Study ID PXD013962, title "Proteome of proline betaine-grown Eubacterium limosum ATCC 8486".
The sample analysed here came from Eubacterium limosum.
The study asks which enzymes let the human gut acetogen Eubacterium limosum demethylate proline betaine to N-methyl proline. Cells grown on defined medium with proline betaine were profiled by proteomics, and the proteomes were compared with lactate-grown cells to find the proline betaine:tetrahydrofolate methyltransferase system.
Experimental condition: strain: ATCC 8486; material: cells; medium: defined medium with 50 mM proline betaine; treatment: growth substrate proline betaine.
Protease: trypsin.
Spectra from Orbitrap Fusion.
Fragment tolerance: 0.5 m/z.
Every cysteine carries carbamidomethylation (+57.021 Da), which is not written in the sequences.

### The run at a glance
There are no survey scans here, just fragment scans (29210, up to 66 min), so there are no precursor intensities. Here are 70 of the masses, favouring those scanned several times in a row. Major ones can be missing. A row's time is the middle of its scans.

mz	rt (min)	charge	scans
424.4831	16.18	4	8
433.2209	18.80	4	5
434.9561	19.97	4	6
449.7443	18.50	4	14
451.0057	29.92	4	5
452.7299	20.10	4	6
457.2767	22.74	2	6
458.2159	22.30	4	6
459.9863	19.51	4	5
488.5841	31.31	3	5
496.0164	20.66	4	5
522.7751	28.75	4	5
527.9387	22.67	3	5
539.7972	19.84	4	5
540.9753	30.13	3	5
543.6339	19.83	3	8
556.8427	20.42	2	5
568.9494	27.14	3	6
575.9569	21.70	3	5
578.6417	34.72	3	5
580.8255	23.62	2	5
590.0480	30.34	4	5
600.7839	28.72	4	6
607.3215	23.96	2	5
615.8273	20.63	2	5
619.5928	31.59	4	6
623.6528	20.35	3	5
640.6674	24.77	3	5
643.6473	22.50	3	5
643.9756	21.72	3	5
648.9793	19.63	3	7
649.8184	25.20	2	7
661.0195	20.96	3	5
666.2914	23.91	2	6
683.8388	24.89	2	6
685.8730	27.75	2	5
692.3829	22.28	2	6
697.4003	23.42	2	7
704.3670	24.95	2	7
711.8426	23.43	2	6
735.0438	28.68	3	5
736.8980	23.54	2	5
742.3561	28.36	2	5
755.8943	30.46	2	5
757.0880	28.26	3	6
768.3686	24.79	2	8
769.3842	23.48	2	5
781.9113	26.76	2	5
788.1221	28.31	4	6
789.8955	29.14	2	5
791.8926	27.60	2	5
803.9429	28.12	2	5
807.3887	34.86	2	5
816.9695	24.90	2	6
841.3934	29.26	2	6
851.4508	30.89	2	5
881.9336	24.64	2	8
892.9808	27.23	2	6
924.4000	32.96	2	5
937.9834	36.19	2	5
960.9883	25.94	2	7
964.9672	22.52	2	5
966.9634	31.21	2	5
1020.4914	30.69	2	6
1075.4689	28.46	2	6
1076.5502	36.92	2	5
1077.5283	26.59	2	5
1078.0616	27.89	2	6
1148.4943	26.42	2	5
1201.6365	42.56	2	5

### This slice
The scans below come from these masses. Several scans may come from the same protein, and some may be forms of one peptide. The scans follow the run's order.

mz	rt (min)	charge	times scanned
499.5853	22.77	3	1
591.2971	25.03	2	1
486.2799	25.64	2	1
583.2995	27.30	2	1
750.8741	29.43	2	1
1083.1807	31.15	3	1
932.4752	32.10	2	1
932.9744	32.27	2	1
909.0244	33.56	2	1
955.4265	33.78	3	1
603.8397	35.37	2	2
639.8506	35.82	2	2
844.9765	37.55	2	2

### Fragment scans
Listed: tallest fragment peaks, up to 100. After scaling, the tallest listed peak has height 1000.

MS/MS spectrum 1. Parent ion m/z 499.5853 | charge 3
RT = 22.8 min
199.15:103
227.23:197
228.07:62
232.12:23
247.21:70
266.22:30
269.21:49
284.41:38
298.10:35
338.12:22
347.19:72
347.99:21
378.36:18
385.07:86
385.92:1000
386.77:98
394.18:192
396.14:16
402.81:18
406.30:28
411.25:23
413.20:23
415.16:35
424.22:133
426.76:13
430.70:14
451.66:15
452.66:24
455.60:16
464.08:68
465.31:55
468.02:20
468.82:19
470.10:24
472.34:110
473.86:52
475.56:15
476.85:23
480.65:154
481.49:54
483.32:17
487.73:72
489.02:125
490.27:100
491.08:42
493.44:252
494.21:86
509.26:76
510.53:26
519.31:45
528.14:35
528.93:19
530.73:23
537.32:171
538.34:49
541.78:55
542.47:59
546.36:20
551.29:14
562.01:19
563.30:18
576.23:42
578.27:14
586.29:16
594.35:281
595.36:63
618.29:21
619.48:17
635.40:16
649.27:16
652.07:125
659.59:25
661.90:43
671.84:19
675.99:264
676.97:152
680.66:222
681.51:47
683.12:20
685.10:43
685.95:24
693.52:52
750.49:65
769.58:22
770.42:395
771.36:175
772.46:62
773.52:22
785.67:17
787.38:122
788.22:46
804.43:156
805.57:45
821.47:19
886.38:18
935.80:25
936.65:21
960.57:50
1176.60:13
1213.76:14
Ions assigned: 415.16 [y3 +MHK], 804.43 [y6 +QNF], 960.57 [y8 +GV], 480.65 [y8^2], 652.07 [y12^2], 680.66 [y13^2 +G], 424.22 [b5], 269.21 [b6^2 +I], 594.35 [b7 +G], 693.52 [b8 +V], 347.19 [b8^2], 821.47 [b9 +Q], 411.25 [b9^2], 541.78 [b11^2 +NF], 675.99 [b13^2 +MH], 266.22 [y2-H2O], 787.38 [y6-NH3], 406.30 [b5-H2O], 519.31 [b6-H2O], 537.32 [b6 or y9^2], 595.36 [b7 isotope], 788.22 [y6-NH3 isotope], 805.57 [y6 isotope]
Assignment: HGGTAIGVQNFMHK
Certainty: 99%
Alternatives: none in contention
Source protein: protein-tyrosine-phosphatase (PTZ04_15815, A0ABT5URZ1)

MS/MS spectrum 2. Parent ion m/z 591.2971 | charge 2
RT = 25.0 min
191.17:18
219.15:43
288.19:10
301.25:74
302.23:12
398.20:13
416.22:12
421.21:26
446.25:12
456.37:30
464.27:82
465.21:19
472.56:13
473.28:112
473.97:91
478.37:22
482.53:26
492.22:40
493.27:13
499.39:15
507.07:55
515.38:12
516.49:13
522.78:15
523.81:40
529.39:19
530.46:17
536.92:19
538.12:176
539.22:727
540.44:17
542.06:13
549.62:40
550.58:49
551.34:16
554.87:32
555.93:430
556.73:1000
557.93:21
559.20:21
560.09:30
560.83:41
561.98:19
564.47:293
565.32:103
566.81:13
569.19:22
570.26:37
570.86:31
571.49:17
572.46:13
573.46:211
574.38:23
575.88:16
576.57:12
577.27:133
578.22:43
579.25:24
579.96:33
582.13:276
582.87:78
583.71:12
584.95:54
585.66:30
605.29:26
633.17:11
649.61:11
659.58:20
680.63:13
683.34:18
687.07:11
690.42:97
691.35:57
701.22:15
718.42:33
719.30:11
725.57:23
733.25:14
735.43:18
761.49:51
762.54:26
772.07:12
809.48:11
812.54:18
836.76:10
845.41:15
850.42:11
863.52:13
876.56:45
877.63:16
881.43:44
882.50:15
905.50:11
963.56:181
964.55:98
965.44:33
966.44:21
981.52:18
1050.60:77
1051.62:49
Ions assigned: 301.25 [y3 +GPK], 464.27 [y4 +Y], 690.42 [y6 +IL], 761.49 [y7 +A], 876.56 [y8 +D], 963.56 [y9 +S], 1050.60 [y10 +S], 219.15 [b2 +MS], 421.21 [b4 +SD], 492.22 [b5 +A], 605.29 [b6 +I], 718.42 [b7 +L], 881.43 [b8 +Y], 473.28 [y9-H2O^2], 577.27 [y5 or a6], 582.13 [parent-H2O^2], 465.21 [y4 isotope], 493.27 [b5 isotope], 691.35 [y6 isotope], 719.30 [b7 isotope], 762.54 [y7 isotope], 877.63 [y8 isotope], 882.50 [b8 isotope], 964.55 [y9 isotope], 1051.62 [y10 isotope]
Assignment: MSSDAILYGPK
Certainty: 99%
Alternatives: none in contention
Source protein: a variant or close relative of Helix-turn-helix transcriptional regulator (PTZ04_18680, A0ABT5UU34)

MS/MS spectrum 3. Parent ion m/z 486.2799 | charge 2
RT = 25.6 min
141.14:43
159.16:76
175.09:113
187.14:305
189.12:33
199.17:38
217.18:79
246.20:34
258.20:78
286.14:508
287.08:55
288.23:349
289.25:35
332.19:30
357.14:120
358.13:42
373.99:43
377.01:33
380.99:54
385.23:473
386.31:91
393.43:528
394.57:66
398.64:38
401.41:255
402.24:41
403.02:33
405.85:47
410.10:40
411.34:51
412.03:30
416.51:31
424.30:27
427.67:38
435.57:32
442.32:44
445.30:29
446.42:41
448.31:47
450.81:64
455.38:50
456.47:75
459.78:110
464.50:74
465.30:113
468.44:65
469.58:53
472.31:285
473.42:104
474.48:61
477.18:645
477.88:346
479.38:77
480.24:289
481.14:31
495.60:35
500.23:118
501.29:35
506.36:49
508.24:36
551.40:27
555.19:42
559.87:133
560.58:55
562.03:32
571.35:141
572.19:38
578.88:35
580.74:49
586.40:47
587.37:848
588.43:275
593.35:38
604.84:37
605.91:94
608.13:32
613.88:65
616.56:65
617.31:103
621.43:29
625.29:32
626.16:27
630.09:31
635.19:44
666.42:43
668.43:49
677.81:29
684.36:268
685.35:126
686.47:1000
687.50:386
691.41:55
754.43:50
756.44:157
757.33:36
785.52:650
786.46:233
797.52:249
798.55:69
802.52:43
Ions assigned: 175.09 [y1 +R], 288.23 [y2 +I], 401.41 [y3 +I], 472.31 [y4 +A], 587.37 [y5 +D], 686.47 [y6 +V], 785.52 [y7 +V], 393.43 [y7^2], 187.14 [b2 +GE], 286.14 [b3 +V], 385.23 [b4 +V], 500.23 [b5 +D], 571.35 [b6 +A], 684.36 [b7 +I], 797.52 [b8 +I], 668.43 [y6-H2O], 666.42 [b7-H2O], 159.16 [a2], 258.20 [a3], 477.18 [parent-H2O^2], 386.31 [b4 isotope], 402.24 [y3 isotope], 473.42 [y4 isotope], 501.29 [b5 isotope], 572.19 [b6 isotope], 588.43 [y5 isotope], 685.35 [b7 isotope], 687.50 [y6 isotope], 786.46 [y7 isotope], 798.55 [b8 isotope]
Assignment: GEVVDAIIR
Certainty: 99%
Alternatives: none in contention
Source protein: Aminotransferase (B2M23_13655, A0AAC9QV19)

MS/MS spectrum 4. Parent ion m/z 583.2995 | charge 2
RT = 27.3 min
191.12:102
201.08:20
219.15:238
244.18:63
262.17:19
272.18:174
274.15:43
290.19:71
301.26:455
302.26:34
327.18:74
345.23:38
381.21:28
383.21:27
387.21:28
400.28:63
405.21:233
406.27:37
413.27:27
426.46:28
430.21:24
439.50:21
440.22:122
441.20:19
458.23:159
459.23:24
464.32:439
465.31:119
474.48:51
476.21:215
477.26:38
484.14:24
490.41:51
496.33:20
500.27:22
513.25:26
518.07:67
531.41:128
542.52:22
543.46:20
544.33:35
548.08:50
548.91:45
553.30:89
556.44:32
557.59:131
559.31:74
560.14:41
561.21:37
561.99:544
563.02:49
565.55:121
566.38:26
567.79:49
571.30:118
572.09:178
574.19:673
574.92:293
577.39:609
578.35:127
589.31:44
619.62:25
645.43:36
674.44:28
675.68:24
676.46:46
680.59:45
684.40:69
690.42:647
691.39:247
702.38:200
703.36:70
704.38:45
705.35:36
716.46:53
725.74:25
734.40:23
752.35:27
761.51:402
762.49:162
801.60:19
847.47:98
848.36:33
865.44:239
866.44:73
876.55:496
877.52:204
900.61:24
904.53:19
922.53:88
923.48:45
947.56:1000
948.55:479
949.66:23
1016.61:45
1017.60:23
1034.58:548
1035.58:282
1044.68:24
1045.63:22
Ions assigned: 244.18 [y2 +PK], 301.26 [y3 +G], 464.32 [y4 +Y], 577.39 [y5 +L], 690.42 [y6 +I], 761.51 [y7 +A], 876.55 [y8 +D], 947.56 [y9 +A], 1034.58 [y10 +S], 219.15 [b2 +MS], 290.19 [b3 +A], 405.21 [b4 +D], 476.21 [b5 +A], 589.31 [b6 +I], 702.38 [b7 +L], 865.44 [b8 +Y], 922.53 [b9 +G], 1016.61 [y10-H2O], 201.08 [b2-H2O], 272.18 [b3-H2O], 387.21 [b4-H2O], 458.23 [b5-H2O], 571.30 [b6-H2O], 684.40 [b7-H2O], 847.47 [b8-H2O], 904.53 [b9-H2O], 191.12 [a2], 262.17 [a3], 674.44 [a7], 574.19 [parent-H2O^2], 406.27 [b4 isotope], 459.23 [b5-H2O isotope], 465.31 [y4 isotope], 477.26 [b5 isotope], 578.35 [y5 isotope], 691.39 [y6 isotope], 703.36 [b7 isotope], 762.49 [y7 isotope], 848.36 [b8-H2O isotope], 866.44 [b8 isotope], 877.52 [y8 isotope], 923.48 [b9 isotope], 948.55 [y9 isotope], 1035.58 [y10 isotope]
Assignment: MSADAILYGPK
Certainty: 99%
Alternatives: none in contention
Source protein: Helix-turn-helix transcriptional regulator (PTZ04_18680, A0ABT5UU34)

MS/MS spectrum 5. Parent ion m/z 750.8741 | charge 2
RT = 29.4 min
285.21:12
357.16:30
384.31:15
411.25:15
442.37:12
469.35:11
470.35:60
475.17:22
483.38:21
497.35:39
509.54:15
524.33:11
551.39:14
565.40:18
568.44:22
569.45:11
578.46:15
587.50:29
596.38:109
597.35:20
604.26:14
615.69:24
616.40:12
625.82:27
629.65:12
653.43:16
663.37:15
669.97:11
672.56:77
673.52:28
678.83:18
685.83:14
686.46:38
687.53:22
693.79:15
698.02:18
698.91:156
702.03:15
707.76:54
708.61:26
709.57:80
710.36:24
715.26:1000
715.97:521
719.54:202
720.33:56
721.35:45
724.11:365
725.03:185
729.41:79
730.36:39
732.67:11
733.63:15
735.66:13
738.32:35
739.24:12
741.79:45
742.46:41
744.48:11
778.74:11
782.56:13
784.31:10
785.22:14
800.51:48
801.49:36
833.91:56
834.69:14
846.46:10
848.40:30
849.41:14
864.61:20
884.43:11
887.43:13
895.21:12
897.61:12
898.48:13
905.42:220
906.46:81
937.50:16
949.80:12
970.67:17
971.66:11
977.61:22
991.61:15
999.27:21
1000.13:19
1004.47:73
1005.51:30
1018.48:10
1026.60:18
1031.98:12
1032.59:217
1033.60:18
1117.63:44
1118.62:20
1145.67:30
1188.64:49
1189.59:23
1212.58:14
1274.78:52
Ions assigned: 475.17 [y3 +WNR], 719.54 [y5 +DE], 848.40 [y6 +E], 905.42 [y7 +G], 1004.47 [y8 +V], 1117.63 [y9 +L], 1188.64 [y10 +A], 715.26 [y13^2 +AGI], 497.35 [b6], 596.38 [b7 +V], 568.44 [a7], 597.35 [b7 isotope], 849.41 [y6 isotope], 906.46 [y7 isotope], 1005.51 [y8 isotope], 1118.62 [y9 isotope], 1189.59 [y10 isotope]
Assignment: AAGIALVGEDEWNR
Certainty: 99%
Alternatives: none in contention
Source protein: protein-tyrosine-phosphatase (PTZ04_15815, A0ABT5URZ1)

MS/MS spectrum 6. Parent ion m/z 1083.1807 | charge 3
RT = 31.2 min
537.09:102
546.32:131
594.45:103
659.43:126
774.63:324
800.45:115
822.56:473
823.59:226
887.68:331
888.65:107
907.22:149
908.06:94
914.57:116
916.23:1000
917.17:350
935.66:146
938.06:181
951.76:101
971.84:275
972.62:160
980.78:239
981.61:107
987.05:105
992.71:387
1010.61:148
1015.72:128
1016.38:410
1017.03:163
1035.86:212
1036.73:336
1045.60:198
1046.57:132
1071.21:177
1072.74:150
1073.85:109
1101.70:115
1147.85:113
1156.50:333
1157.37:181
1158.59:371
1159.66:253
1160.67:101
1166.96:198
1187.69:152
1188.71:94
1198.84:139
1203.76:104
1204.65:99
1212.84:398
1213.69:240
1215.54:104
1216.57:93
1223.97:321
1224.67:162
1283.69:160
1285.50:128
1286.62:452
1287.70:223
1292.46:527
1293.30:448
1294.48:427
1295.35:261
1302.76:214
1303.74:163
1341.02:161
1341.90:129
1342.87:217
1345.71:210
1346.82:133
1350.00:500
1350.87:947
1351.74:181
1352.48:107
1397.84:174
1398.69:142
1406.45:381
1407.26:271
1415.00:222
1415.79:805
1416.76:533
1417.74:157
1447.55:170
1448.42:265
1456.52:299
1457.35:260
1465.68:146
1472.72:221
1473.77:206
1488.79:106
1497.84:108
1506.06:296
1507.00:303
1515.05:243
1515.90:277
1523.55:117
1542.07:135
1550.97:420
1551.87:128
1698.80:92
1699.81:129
Ions assigned: -
Assignment: unknown

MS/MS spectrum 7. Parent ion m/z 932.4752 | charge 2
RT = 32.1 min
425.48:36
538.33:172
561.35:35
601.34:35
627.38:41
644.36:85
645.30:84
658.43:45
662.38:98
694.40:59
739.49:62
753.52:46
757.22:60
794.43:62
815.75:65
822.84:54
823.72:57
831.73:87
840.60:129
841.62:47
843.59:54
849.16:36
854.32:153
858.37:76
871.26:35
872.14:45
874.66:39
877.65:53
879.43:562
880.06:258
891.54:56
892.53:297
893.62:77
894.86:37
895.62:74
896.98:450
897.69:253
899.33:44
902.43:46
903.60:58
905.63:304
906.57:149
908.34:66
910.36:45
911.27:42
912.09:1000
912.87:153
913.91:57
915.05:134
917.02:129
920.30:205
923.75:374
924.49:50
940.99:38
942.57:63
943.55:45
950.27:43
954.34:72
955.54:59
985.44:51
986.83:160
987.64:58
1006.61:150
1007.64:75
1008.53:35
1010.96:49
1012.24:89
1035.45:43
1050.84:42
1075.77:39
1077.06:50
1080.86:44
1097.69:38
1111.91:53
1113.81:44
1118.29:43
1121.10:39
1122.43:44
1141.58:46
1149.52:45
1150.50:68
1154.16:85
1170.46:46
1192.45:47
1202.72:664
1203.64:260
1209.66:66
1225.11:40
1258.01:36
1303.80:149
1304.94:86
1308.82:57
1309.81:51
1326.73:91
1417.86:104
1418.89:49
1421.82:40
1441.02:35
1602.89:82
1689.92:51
Ions assigned: 538.33 [y4], 694.40 [y6 +GV], 892.53 [y8 +PT], 1006.61 [y9 +N], 1202.72 [y11 +PV], 1303.80 [y12 +T], 1417.86 [y13 +N], 831.73 [y15^2 +ML], 896.98 [y16^2 +M], 561.35 [b5], 662.38 [b6 +T], 1326.73 [b13], 1602.89 [b15 +LY], 1689.92 [b16 +S], 644.36 [b6-H2O], 840.60 [b8-H2O], 1209.66 [b12-H2O], 1421.82 [b14-H2O], 923.75 [parent-H2O^2], 841.62 [b8-H2O isotope], 893.62 [y8 isotope], 1007.64 [y9 isotope], 1203.64 [y11 isotope], 1304.94 [y12 isotope], 1418.89 [y13 isotope]
Assignment: AMMLNTPVNPTGVLYSR
Certainty: 99%
Alternatives: none in contention
Source protein: Aminotransferase (B2M23_13655, A0AAC9QV19)

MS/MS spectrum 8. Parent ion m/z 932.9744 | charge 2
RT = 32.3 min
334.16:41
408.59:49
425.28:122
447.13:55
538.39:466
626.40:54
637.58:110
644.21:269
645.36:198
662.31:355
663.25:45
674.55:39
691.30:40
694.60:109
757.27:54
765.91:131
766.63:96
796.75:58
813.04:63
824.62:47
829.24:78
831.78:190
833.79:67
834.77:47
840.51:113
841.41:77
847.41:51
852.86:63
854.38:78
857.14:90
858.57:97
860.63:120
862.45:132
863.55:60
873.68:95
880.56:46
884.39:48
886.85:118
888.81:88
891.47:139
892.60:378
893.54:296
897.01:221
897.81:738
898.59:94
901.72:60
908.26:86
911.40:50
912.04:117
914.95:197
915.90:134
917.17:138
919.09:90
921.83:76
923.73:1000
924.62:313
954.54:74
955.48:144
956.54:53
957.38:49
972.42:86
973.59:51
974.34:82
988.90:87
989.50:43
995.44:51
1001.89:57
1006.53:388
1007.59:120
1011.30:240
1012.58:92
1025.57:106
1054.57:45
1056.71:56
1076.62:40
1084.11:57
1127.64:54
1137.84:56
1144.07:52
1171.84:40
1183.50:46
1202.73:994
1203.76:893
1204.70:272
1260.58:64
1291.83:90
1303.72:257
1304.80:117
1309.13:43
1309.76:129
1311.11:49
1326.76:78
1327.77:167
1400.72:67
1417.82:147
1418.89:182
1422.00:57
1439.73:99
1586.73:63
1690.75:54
Ions assigned: 425.28 [y3 +YSR], 538.39 [y4 +L], 637.58 [y5 +V], 694.60 [y6 +G], 892.60 [y8 +PT], 1006.53 [y9 +N], 1202.73 [y11 +PV], 1303.72 [y12 +T], 1417.82 [y13 +N], 765.91 [y14^2 +L], 831.78 [y15^2 +M], 897.01 [y16^2 +M], 334.16 [b3 +AMM], 662.31 [b6 +LNT], 858.57 [b8 +PV], 972.42 [b9 +N], 1326.76 [b13], 1439.73 [b14 +L], 989.50 [y9-NH3], 1400.72 [y13-NH3], 840.51 [b8-H2O], 954.54 [b9-H2O], 955.48 [b9-NH3], 1309.76 [b13-NH3], 923.73 [parent-H2O^2], 663.25 [b6 isotope], 956.54 [b9-NH3 isotope], 973.59 [b9 isotope], 1007.59 [y9 isotope], 1203.76 [y11 isotope], 1304.80 [y12 isotope]
Assignment: AMMLNTPVNPTGVLYSR via the M+1 peak
Certainty: 99%
Alternatives: none in contention
Source protein: Aminotransferase (B2M23_13655, A0AAC9QV19)

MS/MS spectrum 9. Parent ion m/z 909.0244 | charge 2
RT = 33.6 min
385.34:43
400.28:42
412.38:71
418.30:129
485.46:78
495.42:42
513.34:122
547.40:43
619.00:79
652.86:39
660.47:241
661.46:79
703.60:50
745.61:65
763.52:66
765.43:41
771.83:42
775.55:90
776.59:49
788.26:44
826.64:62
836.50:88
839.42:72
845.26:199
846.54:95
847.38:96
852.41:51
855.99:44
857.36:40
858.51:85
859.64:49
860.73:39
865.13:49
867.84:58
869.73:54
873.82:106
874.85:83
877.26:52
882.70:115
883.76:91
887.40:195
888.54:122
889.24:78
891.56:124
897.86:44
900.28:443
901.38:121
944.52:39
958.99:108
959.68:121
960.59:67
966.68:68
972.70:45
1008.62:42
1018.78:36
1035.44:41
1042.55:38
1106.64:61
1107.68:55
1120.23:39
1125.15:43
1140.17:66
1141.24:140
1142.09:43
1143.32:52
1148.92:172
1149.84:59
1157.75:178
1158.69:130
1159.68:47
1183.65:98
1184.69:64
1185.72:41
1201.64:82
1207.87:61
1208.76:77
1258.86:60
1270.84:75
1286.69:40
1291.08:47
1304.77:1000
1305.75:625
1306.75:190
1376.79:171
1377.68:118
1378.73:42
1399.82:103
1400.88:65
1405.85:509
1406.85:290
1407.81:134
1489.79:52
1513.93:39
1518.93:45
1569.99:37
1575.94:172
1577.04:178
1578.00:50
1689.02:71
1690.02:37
Ions assigned: 418.30 [y4], 547.40 [y5 +E], 660.47 [y6 +I], 775.55 [y7 +D], 846.54 [y8 +A], 959.68 [y9 +L], 1106.64 [y10 +F], 1207.87 [y11 +T], 1304.77 [y12 +P], 1405.85 [y13 +T], 703.60 [y13^2], 1518.93 [y14 +I], 1575.94 [y15 +G], 1689.02 [y16 +I], 845.26 [y16^2], 412.38 [b4], 513.34 [b5 +T], 858.51 [b8 +PTF], 1042.55 [b10 +LA], 1157.75 [b11 +D], 1270.84 [b12 +I], 1399.82 [b13 +E], 1569.99 [b15 +LG], 400.28 [y4-H2O], 1286.69 [y12-H2O], 495.42 [b5-H2O], 485.46 [a5], 900.28 [parent-H2O^2], 661.46 [y6 isotope], 776.59 [y7 isotope], 859.64 [b8 isotope], 960.59 [y9 isotope], 1158.69 [b11 isotope], 1305.75 [y12 isotope], 1400.88 [b13 isotope], 1406.85 [y13 isotope], 1577.04 [y15 isotope], 1690.02 [y16 isotope]
Assignment: KIGITPTFLADIELGTK
Certainty: 99%
Alternatives: none in contention
Source protein: Helix-turn-helix transcriptional regulator (PTZ04_18680, A0ABT5UU34)

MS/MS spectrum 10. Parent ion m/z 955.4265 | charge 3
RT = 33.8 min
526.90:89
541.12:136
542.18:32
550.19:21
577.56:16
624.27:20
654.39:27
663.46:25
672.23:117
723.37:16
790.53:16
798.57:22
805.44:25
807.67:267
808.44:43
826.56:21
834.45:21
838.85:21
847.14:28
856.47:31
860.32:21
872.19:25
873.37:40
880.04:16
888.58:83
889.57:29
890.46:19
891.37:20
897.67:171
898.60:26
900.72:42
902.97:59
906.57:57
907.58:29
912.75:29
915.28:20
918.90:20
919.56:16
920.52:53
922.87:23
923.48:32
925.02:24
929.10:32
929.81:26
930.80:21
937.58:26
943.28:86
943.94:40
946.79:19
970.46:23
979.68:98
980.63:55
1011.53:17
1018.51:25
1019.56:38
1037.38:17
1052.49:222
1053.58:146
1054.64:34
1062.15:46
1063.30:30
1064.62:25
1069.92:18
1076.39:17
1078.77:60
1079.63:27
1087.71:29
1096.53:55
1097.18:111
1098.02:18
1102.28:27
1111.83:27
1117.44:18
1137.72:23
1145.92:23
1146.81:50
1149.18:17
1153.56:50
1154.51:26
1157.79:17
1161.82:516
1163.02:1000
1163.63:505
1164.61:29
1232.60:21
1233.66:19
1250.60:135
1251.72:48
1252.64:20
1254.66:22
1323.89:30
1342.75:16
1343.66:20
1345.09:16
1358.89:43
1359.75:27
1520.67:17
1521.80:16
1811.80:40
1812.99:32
Ions assigned: 550.19 [y5], 663.46 [y6 +I], 826.56 [y7 +Y], 1052.49 [y9 +PE], 526.90 [y9^2], 1153.56 [y10 +T], 1254.66 [y11 +T], 807.67 [y14^2 +PDF], 979.68 [y18^2], 1096.53 [y20^2 +SF], 672.23 [b7], 1064.62 [b11], 1250.60 [b13 +GE], 805.44 [b16^2 +PDF], 1811.80 [b18 +TT], 1019.56 [b20^2 +PE], 654.39 [b7-H2O], 888.58 [b9-H2O], 1232.60 [b13-H2O], 897.67 [b18-H2O^2], 889.57 [b9-H2O isotope], 1053.58 [y9 isotope], 1154.51 [y10 isotope], 1233.66 [b13-H2O isotope], 1251.72 [b13 isotope], 1812.99 [b18 isotope]
Assignment: EAGESVVSFGTGEPDFTTPEYICDGAK via the M+1 peak
Certainty: 90%
Alternatives: none in contention
Source protein: Aminotransferase (B2M23_13655, A0AAC9QV19)

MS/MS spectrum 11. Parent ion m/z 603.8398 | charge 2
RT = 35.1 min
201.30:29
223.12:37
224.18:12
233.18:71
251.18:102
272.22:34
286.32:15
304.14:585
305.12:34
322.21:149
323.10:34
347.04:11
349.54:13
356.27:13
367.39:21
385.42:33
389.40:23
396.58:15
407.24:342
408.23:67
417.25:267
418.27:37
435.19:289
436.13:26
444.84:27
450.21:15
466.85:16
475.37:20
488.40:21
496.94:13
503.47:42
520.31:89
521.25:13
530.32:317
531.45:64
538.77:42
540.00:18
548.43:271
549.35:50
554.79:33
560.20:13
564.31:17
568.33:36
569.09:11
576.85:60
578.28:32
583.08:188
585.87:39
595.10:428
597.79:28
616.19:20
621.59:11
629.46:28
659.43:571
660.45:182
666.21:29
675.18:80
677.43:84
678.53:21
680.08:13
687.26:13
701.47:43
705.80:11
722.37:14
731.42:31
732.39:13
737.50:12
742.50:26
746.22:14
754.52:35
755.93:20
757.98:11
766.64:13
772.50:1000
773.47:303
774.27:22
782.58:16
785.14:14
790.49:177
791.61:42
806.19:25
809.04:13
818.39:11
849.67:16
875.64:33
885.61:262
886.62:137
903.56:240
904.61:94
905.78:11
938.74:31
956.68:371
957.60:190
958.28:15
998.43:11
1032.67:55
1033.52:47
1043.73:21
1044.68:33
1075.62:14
Ions assigned: 530.32 [y4], 659.43 [y5 +E], 772.50 [y6 +L], 885.61 [y7 +I], 956.68 [y8 +A], 1043.73 [y9 +S], 251.18 [b2 +YS], 322.21 [b3 +A], 435.19 [b4 +I], 548.43 [b5 +L], 677.43 [b6 +E], 790.49 [b7 +L], 903.56 [b8 +L], 1032.67 [b9 +E], 754.52 [y6-H2O], 233.18 [b2-H2O], 223.12 [a2], 407.24 [a4], 520.31 [a5], 304.14 [y2 or b3-H2O], 417.25 [y3 or b4-H2O], 595.10 [parent-H2O^2], 436.13 [b4 isotope], 531.45 [y4 isotope], 549.35 [b5 isotope], 660.45 [y5 isotope], 678.53 [b6 isotope], 773.47 [y6 isotope], 791.61 [b7 isotope], 886.62 [y7 isotope], 904.61 [b8 isotope], 957.60 [y8 isotope]
Assignment: YSAILELLER
Certainty: 95%
Alternatives: YSALLELLER [5%]
Source protein: a variant or close relative of Helix-turn-helix transcriptional regulator (PTZ04_18680, A0ABT5UU34)

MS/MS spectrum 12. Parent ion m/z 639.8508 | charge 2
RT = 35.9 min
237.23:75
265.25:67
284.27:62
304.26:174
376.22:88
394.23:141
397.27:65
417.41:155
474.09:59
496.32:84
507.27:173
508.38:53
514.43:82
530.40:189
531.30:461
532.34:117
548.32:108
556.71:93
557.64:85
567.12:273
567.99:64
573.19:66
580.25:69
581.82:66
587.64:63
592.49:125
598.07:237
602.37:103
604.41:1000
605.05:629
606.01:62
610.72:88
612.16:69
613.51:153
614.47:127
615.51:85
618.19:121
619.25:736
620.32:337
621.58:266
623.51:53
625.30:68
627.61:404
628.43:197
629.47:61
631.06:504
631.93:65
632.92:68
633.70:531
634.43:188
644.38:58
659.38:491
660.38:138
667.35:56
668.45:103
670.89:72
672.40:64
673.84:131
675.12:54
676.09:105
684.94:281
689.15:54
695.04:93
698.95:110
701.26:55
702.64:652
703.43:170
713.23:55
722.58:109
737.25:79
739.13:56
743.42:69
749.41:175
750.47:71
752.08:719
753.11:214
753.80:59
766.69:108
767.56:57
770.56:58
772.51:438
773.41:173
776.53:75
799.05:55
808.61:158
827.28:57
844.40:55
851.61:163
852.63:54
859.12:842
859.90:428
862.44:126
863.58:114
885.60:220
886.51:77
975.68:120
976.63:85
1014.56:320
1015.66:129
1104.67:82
Ions assigned: 304.26 [y2 +ER], 417.41 [y3 +L], 530.40 [y4 +L], 659.38 [y5 +E], 772.51 [y6 +L], 885.60 [y7 +L], 1014.56 [y8 +E], 265.25 [b2 +YT], 394.23 [b3 +E], 507.27 [b4 +L], 749.41 [b6 +LE], 862.44 [b7 +L], 975.68 [b8 +L], 1104.67 [b9 +E], 376.22 [b3-H2O], 602.37 [b5-H2O], 844.40 [b7-H2O], 237.23 [a2], 631.06 [parent-H2O^2], 508.38 [b4 isotope], 660.38 [y5 isotope], 750.47 [b6 isotope], 773.41 [y6 isotope], 886.51 [y7 isotope], 976.63 [b8 isotope], 1015.66 [y8 isotope]
Assignment: YTELLELLER
Certainty: 99%
Alternatives: none in contention
Source protein: a variant or close relative of Helix-turn-helix transcriptional regulator (PTZ04_18680, A0ABT5UU34)

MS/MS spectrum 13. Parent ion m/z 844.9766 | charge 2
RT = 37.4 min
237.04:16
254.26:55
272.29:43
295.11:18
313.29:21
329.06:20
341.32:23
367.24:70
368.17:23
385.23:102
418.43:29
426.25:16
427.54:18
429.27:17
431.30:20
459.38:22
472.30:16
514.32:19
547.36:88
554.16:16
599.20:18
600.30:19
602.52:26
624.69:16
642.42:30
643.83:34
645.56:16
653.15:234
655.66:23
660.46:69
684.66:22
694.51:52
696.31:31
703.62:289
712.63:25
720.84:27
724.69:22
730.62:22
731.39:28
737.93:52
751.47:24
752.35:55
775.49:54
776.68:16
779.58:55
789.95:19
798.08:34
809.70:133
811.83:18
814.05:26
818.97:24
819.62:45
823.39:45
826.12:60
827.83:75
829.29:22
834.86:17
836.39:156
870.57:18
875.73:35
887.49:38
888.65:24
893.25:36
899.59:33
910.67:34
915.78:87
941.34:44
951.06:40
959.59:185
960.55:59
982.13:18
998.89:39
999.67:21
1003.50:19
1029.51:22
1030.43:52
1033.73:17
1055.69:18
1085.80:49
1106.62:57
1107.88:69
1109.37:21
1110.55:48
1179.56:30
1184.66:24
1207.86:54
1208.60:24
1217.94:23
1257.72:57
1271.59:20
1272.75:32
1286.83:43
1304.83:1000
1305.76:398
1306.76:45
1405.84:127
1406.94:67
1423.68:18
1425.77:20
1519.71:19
Relative to scan 9, this peptide measures about 128.10 Da lighter. Shared peaks include that scan's y6, y7, y9, y10, y11, y12, y13 and y13^2. Shifted by that mass: that scan's b5 to 385.23 (b4 here), b11 to 1029.51 (b10 here).
Ions assigned: 418.43 [y4], 547.36 [y5 +E], 660.46 [y6 +I], 775.49 [y7 +D], 959.59 [y9 +LA], 1106.62 [y10 +F], 1207.86 [y11 +T], 1304.83 [y12 +P], 653.15 [y12^2], 1405.84 [y13 +T], 703.62 [y13^2], 385.23 [b4], 1029.51 [b10], 642.42 [y6-H2O], 1286.83 [y12-H2O], 367.24 [b4-H2O], 368.17 [b4-H2O isotope], 776.68 [y7 isotope], 960.55 [y9 isotope], 1305.76 [y12 isotope], 1406.94 [y13 isotope]
Assignment: IGITPTFLADIELGTK
Certainty: 99%
Alternatives: none in contention
Source protein: Helix-turn-helix transcriptional regulator (PTZ04_18680, A0ABT5UU34)

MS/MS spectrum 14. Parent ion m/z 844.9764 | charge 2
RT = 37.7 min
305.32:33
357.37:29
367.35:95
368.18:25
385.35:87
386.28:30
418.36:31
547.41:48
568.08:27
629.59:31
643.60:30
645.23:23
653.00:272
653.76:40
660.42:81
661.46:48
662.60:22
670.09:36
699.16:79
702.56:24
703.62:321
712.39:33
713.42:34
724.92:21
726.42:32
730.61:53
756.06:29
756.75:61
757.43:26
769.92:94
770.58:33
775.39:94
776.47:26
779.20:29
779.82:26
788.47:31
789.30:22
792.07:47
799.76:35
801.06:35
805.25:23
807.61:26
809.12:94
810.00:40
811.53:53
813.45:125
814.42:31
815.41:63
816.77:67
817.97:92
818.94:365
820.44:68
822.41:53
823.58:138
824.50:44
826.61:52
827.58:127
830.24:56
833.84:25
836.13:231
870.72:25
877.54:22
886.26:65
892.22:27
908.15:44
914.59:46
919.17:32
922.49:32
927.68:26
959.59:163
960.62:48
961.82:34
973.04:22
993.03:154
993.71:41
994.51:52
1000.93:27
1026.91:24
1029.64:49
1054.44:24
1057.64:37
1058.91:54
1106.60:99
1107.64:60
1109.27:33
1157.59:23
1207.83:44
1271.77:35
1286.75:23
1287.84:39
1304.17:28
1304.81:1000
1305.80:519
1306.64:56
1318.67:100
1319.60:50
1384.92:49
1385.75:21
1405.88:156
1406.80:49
Same precursor as scan 13 and at about the same time. The peaks in common include scan 13's y7, y9, y10, y11, y12, y12^2, y13 and y13^2.
Ions assigned: 305.32 [y3 +GTK], 418.36 [y4 +L], 547.41 [y5 +E], 660.42 [y6 +I], 775.39 [y7 +D], 959.59 [y9 +LA], 1106.60 [y10 +F], 1207.83 [y11 +T], 1304.81 [y12 +P], 653.00 [y12^2], 1405.88 [y13 +T], 703.62 [y13^2], 385.35 [b4], 914.59 [b9], 1029.64 [b10 +D], 1271.77 [b12 +IE], 1384.92 [b13 +L], 757.43 [y7-H2O], 1286.75 [y12-H2O], 367.35 [b4-H2O], 712.39 [b7-H2O], 357.37 [a4], 702.56 [a7], 836.13 [parent-H2O^2], 368.18 [b4-H2O isotope], 386.28 [b4 isotope], 776.47 [y7 isotope], 960.62 [y9 isotope], 1107.64 [y10 isotope], 1305.80 [y12 isotope], 1385.75 [b13 isotope], 1406.80 [y13 isotope]
Assignment: IGITPTFLADIELGTK
Certainty: 99%
Alternatives: none in contention
Source protein: Helix-turn-helix transcriptional regulator (PTZ04_18680, A0ABT5UU34)

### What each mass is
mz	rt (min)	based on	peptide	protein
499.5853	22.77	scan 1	HGGTAIGVQNFMHK	protein-tyrosine-phosphatase (A0ABT5URZ1)
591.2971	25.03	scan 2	MSSDAILYGPK	a variant or close relative of Helix-turn-helix transcriptional regulator (A0ABT5UU34)
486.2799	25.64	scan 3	GEVVDAIIR	Aminotransferase (A0AAC9QV19)
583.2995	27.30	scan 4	MSADAILYGPK	Helix-turn-helix transcriptional regulator (A0ABT5UU34)
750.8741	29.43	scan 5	AAGIALVGEDEWNR	protein-tyrosine-phosphatase (A0ABT5URZ1)
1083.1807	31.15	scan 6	unlabelled	-
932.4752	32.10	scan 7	AMMLNTPVNPTGVLYSR	Aminotransferase (A0AAC9QV19)
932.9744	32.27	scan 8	AMMLNTPVNPTGVLYSR via the M+1 peak	Aminotransferase (A0AAC9QV19)
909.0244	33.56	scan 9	KIGITPTFLADIELGTK	Helix-turn-helix transcriptional regulator (A0ABT5UU34)
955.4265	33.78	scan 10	EAGESVVSFGTGEPDFTTPEYICDGAK via the M+1 peak	Aminotransferase (A0AAC9QV19)
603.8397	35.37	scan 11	YSAILELLER	a variant or close relative of Helix-turn-helix transcriptional regulator (A0ABT5UU34)
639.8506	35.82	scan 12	YTELLELLER	a variant or close relative of Helix-turn-helix transcriptional regulator (A0ABT5UU34)
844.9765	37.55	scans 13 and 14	IGITPTFLADIELGTK	Helix-turn-helix transcriptional regulator (A0ABT5UU34)

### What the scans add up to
- Scans 1 and 5: 2 peptides of protein-tyrosine-phosphatase (PTZ04_15815, A0ABT5URZ1). These scans cover residues 113-126 and 211-224 of its 261 residues.
- Scans 2, 4, 9, 11, 12, 13 and 14: 6 peptides of Helix-turn-helix transcriptional regulator (PTZ04_18680, A0ABT5UU34) or of its close relatives.
- Scans 3, 7, 8 and 10: 3 peptides of Aminotransferase (B2M23_13655, A0AAC9QV19). These scans cover residues 29-55, 168-184 and 288-296 of its 399 residues.